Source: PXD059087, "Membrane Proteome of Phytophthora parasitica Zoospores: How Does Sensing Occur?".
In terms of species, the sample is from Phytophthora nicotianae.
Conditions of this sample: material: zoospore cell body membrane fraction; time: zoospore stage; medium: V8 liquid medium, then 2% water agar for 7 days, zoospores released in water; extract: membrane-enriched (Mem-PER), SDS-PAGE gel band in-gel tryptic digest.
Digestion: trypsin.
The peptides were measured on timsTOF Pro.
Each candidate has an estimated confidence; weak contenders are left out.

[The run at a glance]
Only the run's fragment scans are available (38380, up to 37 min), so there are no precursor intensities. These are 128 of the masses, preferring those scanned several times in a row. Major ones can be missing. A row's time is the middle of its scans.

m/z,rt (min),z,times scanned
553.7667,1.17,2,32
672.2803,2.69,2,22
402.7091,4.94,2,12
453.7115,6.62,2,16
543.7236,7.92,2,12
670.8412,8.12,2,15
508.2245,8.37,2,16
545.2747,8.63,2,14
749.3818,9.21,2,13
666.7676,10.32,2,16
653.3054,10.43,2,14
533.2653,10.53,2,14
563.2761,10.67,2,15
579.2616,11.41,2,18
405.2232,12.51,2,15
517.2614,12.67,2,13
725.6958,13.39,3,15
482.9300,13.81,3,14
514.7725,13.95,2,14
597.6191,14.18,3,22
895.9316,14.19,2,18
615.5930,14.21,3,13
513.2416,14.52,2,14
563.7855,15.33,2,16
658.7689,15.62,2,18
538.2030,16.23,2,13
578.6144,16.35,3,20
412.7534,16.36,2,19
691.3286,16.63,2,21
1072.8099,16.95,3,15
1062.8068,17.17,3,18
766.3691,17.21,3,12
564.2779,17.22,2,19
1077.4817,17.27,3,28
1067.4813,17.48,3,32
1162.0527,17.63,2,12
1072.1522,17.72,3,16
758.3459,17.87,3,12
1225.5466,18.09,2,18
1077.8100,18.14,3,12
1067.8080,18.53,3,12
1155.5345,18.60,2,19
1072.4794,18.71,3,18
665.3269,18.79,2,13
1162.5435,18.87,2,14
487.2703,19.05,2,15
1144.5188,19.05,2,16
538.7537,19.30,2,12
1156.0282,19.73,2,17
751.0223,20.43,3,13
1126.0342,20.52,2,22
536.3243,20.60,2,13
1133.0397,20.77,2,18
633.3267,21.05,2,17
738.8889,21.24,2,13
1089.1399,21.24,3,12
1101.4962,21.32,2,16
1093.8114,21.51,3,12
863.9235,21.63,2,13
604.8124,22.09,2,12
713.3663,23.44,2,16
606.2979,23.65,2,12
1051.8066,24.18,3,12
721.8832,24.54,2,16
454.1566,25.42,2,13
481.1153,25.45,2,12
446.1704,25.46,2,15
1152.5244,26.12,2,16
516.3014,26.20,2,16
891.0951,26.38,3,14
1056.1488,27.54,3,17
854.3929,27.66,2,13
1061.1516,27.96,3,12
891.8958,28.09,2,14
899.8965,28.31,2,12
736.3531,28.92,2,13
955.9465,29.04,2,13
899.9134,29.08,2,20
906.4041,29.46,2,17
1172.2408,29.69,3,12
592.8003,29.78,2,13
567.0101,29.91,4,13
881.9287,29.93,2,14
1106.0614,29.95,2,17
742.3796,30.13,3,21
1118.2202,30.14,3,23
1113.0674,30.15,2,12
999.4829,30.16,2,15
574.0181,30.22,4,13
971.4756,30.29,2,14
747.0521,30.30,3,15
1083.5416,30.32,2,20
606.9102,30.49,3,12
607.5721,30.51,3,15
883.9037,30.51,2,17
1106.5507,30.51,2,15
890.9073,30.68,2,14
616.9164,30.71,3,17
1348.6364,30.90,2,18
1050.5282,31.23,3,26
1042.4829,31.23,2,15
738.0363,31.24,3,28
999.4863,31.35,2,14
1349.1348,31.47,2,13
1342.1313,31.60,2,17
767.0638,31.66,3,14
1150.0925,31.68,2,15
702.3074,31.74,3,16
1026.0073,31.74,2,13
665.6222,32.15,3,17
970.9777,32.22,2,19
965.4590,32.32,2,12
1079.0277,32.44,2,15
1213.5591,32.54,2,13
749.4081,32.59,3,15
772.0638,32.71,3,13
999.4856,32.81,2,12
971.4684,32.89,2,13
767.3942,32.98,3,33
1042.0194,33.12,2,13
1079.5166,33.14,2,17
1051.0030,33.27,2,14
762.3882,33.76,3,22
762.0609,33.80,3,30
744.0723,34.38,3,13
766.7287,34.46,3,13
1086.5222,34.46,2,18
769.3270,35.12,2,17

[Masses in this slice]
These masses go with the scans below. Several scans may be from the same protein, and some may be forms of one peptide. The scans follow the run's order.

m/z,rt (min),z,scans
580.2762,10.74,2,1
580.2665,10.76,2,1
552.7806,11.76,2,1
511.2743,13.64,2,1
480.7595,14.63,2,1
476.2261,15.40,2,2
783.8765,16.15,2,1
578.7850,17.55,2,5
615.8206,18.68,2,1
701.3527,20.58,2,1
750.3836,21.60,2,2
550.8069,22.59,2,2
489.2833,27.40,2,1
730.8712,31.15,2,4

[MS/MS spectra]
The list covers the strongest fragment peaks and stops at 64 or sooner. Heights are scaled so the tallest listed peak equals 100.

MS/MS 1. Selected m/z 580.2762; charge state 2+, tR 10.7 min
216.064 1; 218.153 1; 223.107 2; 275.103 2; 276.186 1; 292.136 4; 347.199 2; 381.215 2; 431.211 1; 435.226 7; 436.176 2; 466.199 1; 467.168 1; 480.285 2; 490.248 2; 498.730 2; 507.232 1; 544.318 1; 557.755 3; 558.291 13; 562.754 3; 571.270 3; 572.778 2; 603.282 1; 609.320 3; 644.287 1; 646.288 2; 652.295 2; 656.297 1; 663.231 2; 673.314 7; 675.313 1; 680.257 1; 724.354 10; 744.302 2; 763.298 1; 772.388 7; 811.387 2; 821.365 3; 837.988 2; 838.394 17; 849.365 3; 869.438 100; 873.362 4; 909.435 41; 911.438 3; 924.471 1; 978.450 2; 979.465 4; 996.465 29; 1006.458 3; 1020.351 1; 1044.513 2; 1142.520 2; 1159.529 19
Sequence: YSANDEVYAK [90%]
Source protein: Uncharacterized protein (L914_15106, W2MT33)
Peak identities:
218.153: y2
223.107: a2
381.215: y3
436.176: b4
480.285: y4
498.730: y9²⁺
571.270: prec-H2O²⁺
609.320: y5
663.231: b6-NH3
680.257: b6
724.354: y6
821.365: y7-NH3
838.394: y7
909.435: y8
978.450: y9-H2O
996.465: y9
1159.529: prec

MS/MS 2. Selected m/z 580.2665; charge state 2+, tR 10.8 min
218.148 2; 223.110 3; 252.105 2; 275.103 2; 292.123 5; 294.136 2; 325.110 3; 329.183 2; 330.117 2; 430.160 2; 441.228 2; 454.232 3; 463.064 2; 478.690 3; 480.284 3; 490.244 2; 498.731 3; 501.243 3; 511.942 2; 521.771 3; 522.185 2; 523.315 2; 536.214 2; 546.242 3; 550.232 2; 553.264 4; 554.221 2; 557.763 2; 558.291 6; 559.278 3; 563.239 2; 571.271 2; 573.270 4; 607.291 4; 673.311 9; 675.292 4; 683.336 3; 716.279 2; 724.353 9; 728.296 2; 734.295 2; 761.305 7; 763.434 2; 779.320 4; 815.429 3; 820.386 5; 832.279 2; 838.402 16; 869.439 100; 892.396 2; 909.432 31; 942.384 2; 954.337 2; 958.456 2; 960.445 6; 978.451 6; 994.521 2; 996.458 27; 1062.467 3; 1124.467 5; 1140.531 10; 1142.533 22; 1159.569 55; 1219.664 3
The same precursor as scan 1 and at about the same time. Recurring here: that scan's y2, y4, y6, y7, y8, y9 and y9²⁺.
Sequence: YSANDEVYAK [99%]
Source protein: Uncharacterized protein (L914_15106, W2MT33)
Peak identities:
218.148: y2
223.110: a2
430.160: int ANDE
480.284: y4
498.731: y9²⁺
571.271: prec-H2O²⁺
724.353: y6
761.305: b7-H2O
779.320: b7
820.386: y7-H2O
838.402: y7
892.396: y8-NH3
909.432: y8
942.384: b8
978.451: y9-H2O
996.458: y9

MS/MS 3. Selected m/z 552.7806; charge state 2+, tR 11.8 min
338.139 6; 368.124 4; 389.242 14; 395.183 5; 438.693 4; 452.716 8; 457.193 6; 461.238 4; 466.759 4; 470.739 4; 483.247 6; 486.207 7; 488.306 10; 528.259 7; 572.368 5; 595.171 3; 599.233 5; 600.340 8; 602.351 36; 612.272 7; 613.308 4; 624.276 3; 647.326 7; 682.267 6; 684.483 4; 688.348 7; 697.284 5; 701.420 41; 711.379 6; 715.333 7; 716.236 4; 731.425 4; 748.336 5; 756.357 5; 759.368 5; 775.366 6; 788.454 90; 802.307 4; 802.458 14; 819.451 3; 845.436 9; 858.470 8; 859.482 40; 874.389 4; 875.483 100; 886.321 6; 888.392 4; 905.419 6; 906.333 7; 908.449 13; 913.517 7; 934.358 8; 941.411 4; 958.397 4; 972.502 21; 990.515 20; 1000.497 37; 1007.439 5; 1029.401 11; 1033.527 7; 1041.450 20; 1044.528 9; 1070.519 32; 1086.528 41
Sequence: NDSSVNVIEK [99%]
Source protein: Uncharacterized protein (L914_15106, W2MT33)
Peak identities:
389.242: y3
488.306: y4
599.233: b6-H2O
602.351: y5
701.420: y6
788.454: y7
858.470: y8-NH3
875.483: y8
941.411: b9-NH3
972.502: y9-H2O
990.515: y9

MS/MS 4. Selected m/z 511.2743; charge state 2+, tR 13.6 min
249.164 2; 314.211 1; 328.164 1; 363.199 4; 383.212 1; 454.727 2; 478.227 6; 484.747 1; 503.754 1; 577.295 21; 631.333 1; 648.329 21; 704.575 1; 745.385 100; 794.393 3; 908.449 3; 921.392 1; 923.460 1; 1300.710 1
Sequence: IYPAVDTSR [99%]
Source protein: Uncharacterized protein (L914_15106, W2MT33)
Peak identities:
363.199: y3
454.727: y8²⁺
478.227: y4
577.295: y5
648.329: y6
745.385: y7
908.449: y8

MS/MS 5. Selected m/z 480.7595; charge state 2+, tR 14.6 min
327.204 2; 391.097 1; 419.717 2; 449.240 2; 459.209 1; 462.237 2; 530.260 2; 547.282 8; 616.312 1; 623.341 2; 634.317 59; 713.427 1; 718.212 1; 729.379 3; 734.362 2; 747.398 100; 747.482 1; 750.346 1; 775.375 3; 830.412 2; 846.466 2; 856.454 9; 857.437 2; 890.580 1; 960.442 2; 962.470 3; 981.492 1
Sequence: NVISGSLDR [99%]
Source protein: General transcriptional corepressor tupA (AM587_10003951, A0A0W8CEQ6)
Peak identities:
327.204: b3
530.260: y5-NH3
547.282: y5
634.317: y6
747.398: y7
846.466: y8

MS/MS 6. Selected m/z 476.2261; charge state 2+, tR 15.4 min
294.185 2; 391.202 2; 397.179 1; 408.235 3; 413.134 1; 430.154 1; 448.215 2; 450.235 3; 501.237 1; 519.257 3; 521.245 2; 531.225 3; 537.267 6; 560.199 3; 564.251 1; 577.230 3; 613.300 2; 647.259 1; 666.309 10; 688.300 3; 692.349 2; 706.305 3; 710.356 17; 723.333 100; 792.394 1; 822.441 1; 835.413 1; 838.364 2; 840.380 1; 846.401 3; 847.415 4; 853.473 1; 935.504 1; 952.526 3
Sequence: DLGEENFK [85%]
Peak identities:
294.185: y2
391.202: y3-NH3
397.179: b4-H2O
430.154: int GEEN
519.257: y4-H2O
537.267: y4
666.309: y5
706.305: y6-NH3
723.333: y6

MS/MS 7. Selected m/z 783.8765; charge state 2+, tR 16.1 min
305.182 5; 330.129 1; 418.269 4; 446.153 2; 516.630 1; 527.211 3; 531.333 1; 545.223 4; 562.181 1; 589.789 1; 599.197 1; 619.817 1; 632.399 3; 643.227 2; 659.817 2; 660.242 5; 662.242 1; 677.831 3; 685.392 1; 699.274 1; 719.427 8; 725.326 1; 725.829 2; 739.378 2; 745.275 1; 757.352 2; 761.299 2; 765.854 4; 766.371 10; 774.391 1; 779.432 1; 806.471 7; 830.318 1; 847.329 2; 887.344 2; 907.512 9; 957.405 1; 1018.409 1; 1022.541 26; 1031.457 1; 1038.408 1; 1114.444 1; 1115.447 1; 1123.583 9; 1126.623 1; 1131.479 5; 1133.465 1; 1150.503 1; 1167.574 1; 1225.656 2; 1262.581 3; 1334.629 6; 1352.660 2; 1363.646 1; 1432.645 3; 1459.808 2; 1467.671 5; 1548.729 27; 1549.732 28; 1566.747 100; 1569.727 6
Sequence: VDDNTDTSSTIITGK [99%]
Source protein: Uncharacterized protein (L914_15106, W2MT33)
Peak identities:
305.182: y3
330.129: b3
418.269: y4
446.153: int DDNT
527.211: b5-H2O
545.223: b5
632.399: y6
643.227: b6-NH3
660.242: b6
719.427: y7
725.326: y14-H2O²⁺
725.829: y14-NH3²⁺
761.299: b7
806.471: y8
830.318: b8-H2O
907.512: y9
1018.409: b10-H2O
1022.541: y10
1123.583: y11
1131.479: b11-H2O
1262.581: b12
1334.629: y13-H2O
1352.660: y13
1363.646: b13
1467.671: y14
1566.747: prec

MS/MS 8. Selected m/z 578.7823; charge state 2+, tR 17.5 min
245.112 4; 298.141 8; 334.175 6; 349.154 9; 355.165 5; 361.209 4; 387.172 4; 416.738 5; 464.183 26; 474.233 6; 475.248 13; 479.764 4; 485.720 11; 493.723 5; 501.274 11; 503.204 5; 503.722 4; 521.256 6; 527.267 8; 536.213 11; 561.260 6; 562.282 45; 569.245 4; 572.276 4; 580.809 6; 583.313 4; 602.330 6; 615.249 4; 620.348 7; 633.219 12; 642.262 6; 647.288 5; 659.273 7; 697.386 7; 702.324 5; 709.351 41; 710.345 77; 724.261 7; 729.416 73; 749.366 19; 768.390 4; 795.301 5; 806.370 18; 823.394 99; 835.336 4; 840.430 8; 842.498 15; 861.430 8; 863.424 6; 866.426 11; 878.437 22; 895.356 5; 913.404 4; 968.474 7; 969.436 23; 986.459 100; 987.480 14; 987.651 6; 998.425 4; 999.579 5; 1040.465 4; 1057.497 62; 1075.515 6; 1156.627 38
Sequence: VAYNFSNDVK [99%]
Source protein: Uncharacterized protein (L914_15106, W2MT33)
Peak identities:
334.175: b3
361.209: y3
475.248: y4
493.723: y8²⁺
562.282: y5
709.351: y6
806.370: y7-NH3
823.394: y7
969.436: y8-NH3
986.459: y8
1040.465: y9-NH3
1057.497: y9

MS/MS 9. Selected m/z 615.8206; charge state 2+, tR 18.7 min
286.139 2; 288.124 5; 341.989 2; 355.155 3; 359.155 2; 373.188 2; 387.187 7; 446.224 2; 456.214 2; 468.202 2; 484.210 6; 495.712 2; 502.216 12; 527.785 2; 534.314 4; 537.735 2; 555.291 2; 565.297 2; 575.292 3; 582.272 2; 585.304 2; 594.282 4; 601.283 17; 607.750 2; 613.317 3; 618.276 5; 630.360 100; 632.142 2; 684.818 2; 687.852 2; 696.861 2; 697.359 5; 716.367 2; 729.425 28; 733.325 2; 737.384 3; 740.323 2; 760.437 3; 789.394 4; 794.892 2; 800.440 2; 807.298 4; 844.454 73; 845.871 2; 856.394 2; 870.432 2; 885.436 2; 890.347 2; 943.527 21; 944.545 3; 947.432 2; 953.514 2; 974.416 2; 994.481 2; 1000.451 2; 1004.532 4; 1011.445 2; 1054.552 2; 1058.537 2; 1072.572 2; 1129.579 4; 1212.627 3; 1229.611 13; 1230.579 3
Sequence: TGEVDVPTGSIR [99%]
Source protein: Uncharacterized protein (L914_15106, W2MT33)
Peak identities:
286.139: int GEV
288.124: b3
387.187: b4
484.210: b5-H2O
502.216: b5
527.785: y10-H2O²⁺
565.297: y11²⁺
601.283: b6
630.360: y6
729.425: y7
844.454: y8
856.394: b9
943.527: y9
1054.552: y10-H2O
1072.572: y10
1129.579: y11

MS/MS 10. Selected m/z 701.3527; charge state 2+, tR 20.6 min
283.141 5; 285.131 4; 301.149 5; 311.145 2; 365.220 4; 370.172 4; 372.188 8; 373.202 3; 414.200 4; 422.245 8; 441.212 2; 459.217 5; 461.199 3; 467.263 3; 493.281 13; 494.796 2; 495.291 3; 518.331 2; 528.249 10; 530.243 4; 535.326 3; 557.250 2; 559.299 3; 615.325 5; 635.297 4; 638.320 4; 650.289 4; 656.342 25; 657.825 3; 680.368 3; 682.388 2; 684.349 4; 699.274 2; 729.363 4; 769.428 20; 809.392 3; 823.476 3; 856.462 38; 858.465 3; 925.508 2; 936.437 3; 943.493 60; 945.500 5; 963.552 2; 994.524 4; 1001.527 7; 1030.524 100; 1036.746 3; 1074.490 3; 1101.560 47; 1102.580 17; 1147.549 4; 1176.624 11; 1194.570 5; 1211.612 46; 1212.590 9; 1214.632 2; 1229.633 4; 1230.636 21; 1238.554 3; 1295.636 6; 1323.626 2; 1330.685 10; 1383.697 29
Sequence: ATQASSSIYAGAFK [99%]
Source protein: Uncharacterized protein (L914_15106, W2MT33)
Peak identities:
283.141: b3-H2O
301.149: b3
365.220: y3
372.188: b4
422.245: y4
441.212: b5-H2O
459.217: b5
493.281: y5
528.249: b6-H2O
656.342: y6
769.428: y7
856.462: y8
943.493: y9
1030.524: y10
1101.560: y11
1211.612: y12-H2O
1212.590: y12-NH3
1229.633: y12
1238.554: b13-NH3
1330.685: y13

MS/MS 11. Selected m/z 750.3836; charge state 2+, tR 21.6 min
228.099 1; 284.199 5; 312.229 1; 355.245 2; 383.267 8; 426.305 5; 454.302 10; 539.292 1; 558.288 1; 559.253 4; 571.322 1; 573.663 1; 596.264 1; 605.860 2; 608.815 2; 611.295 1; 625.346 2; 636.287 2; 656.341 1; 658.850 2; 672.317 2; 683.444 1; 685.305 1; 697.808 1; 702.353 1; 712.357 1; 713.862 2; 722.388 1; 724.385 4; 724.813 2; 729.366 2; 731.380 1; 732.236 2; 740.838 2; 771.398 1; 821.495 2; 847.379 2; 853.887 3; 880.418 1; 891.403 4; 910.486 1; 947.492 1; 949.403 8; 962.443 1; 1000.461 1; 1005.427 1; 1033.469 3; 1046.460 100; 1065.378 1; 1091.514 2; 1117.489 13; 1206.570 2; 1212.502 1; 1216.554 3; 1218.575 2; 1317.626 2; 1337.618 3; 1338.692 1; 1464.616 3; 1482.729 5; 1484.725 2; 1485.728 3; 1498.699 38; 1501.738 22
Sequence: AIVVAPPSENESMR [90%]
Source protein: Uncharacterized protein (L914_15106, W2MT33)
Peak identities:
284.199: b3
312.229: int IVV
383.267: b4
454.302: b5
559.253: y10²⁺
636.287: y5
949.403: y8
1046.460: y9
1117.489: y10
1216.554: y11

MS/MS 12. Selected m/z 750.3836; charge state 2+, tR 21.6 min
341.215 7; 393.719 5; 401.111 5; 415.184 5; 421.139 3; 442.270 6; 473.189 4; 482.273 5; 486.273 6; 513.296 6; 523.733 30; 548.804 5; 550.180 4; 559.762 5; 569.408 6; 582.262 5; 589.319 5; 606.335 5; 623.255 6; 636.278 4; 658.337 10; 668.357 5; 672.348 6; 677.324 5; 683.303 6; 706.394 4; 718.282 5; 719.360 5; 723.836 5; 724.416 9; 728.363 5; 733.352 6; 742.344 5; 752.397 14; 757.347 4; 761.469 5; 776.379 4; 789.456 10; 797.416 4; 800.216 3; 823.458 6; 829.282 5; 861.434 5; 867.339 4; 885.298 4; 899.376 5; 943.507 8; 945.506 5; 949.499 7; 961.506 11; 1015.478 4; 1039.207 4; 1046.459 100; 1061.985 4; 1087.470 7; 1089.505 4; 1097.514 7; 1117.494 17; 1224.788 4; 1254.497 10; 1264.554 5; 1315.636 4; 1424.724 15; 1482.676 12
The same precursor as scan 11 and at about the same time. The peaks in common include scan 11's y5, y9 and y10.
Sequence: AIVVAPPSENESMR [90%]
Source protein: Uncharacterized protein (L914_15106, W2MT33)
Peak identities:
523.733: y9²⁺
636.278: y5
961.506: b10-NH3
1046.459: y9
1117.494: y10
1315.636: y12

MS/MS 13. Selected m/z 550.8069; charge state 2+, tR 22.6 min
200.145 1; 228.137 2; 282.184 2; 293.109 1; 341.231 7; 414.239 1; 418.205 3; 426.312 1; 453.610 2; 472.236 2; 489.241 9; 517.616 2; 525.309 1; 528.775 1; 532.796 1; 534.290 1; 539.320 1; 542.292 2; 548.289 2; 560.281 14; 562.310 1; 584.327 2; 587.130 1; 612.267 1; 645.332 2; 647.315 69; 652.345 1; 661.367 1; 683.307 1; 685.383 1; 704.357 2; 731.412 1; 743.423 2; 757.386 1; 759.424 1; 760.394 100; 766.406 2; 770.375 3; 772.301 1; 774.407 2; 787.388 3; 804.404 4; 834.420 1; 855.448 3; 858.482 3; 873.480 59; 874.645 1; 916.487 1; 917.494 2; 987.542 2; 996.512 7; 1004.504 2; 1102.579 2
Sequence: NLLISAAAGDR [99%]
Source protein: Uncharacterized protein (L914_15106, W2MT33)
Peak identities:
228.137: b2
418.205: y4
489.241: y5
542.292: prec-NH3²⁺
560.281: y6
647.315: y7
760.394: y8
873.480: y9

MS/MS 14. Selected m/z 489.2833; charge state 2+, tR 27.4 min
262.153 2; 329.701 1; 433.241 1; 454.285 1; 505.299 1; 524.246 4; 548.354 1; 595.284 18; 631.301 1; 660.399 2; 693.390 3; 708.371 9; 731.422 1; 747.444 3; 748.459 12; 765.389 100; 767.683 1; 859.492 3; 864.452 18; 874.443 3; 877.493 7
Sequence: LVGLAFDSR [90%]
Source protein: Uncharacterized protein (L914_15106, W2MT33)
Peak identities:
262.153: y2
524.246: y4
595.284: y5
708.371: y6
765.389: y7
864.452: y8

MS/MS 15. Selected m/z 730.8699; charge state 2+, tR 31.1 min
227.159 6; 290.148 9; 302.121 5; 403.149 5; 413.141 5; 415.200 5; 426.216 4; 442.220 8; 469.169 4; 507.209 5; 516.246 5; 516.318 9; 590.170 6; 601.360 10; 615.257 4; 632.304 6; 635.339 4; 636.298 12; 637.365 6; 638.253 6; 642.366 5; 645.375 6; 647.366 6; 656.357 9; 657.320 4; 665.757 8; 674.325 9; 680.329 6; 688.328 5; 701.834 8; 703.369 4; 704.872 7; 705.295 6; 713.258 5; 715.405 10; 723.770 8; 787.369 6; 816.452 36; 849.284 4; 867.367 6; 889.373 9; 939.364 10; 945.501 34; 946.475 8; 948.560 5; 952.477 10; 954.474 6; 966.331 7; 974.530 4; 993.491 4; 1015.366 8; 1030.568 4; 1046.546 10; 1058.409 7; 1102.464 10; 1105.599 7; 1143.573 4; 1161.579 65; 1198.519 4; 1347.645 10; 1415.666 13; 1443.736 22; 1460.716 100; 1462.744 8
Sequence: IWDTETAQLLDR [99%]
Source protein: General transcriptional corepressor tupA (AM587_10003951, A0A0W8CEQ6)
Peak identities:
290.148: y2
415.200: b3
516.246: b4
516.318: y4
674.325: y11²⁺
715.405: y6
816.452: y7
945.501: y8
1046.546: y9
1143.573: y10-H2O
1161.579: y10
1347.645: y11

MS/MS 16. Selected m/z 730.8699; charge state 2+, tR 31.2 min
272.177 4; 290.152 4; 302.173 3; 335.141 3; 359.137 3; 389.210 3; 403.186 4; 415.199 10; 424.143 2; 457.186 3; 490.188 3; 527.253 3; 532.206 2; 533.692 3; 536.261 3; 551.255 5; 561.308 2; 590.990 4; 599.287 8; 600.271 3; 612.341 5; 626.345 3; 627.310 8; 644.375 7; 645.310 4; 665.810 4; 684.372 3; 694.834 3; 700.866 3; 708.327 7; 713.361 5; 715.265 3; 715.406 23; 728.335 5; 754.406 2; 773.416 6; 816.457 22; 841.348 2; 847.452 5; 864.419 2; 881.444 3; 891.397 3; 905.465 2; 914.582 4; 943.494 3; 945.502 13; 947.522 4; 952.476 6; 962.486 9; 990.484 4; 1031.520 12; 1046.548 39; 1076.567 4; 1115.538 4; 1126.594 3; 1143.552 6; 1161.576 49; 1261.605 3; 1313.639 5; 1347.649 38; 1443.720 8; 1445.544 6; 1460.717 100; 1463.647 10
Same precursor as scan 15 and at about the same time. The peaks in common include scan 15's b3, y6, y7, y8, y9, y10 and y11.
Sequence: IWDTETAQLLDR [99%]
Source protein: General transcriptional corepressor tupA (AM587_10003951, A0A0W8CEQ6)
Peak identities:
272.177: a2
403.186: int TETA
415.199: b3
532.206: int WDTE
644.375: y5
665.810: y11-NH3²⁺
715.406: y6
728.335: b6-H2O
816.457: y7
945.502: y8
1046.548: y9
1143.552: y10-H2O
1161.576: y10
1347.649: y11

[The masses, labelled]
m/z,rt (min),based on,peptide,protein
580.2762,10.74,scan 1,YSANDEVYAK,Uncharacterized protein (W2MT33)
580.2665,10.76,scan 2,YSANDEVYAK,Uncharacterized protein (W2MT33)
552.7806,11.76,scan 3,NDSSVNVIEK,Uncharacterized protein (W2MT33)
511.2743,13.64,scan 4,IYPAVDTSR,Uncharacterized protein (W2MT33)
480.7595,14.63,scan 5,NVISGSLDR,General transcriptional corepressor tupA (A0A0W8CEQ6)
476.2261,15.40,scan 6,DLGEENFK,-
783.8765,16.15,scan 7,VDDNTDTSSTIITGK,Uncharacterized protein (W2MT33)
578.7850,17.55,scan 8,VAYNFSNDVK,Uncharacterized protein (W2MT33)
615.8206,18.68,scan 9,TGEVDVPTGSIR,Uncharacterized protein (W2MT33)
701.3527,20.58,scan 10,ATQASSSIYAGAFK,Uncharacterized protein (W2MT33)
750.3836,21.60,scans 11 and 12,AIVVAPPSENESMR,Uncharacterized protein (W2MT33)
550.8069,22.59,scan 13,NLLISAAAGDR,Uncharacterized protein (W2MT33)
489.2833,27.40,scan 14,LVGLAFDSR,Uncharacterized protein (W2MT33)
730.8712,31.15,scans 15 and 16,IWDTETAQLLDR,General transcriptional corepressor tupA (A0A0W8CEQ6)

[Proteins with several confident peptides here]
- Scans 1, 2, 3, 4, 7, 8, 9, 10, 11, 12, 13 and 14: 10 peptides of Uncharacterized protein (L914_15106, W2MT33). These scans cover residues 918-928, 1590-1598, 1895-1904, 2469-2478, 2559-2572, 2673-2681, 2977-2991, 3467-3480, 3504-3515 and 3700-3709 of its 5308 residues.
- Scans 5, 15 and 16: 2 peptides of General transcriptional corepressor tupA (AM587_10003951, A0A0W8CEQ6). These scans cover residues 586-597 and 616-624 of its 725 residues.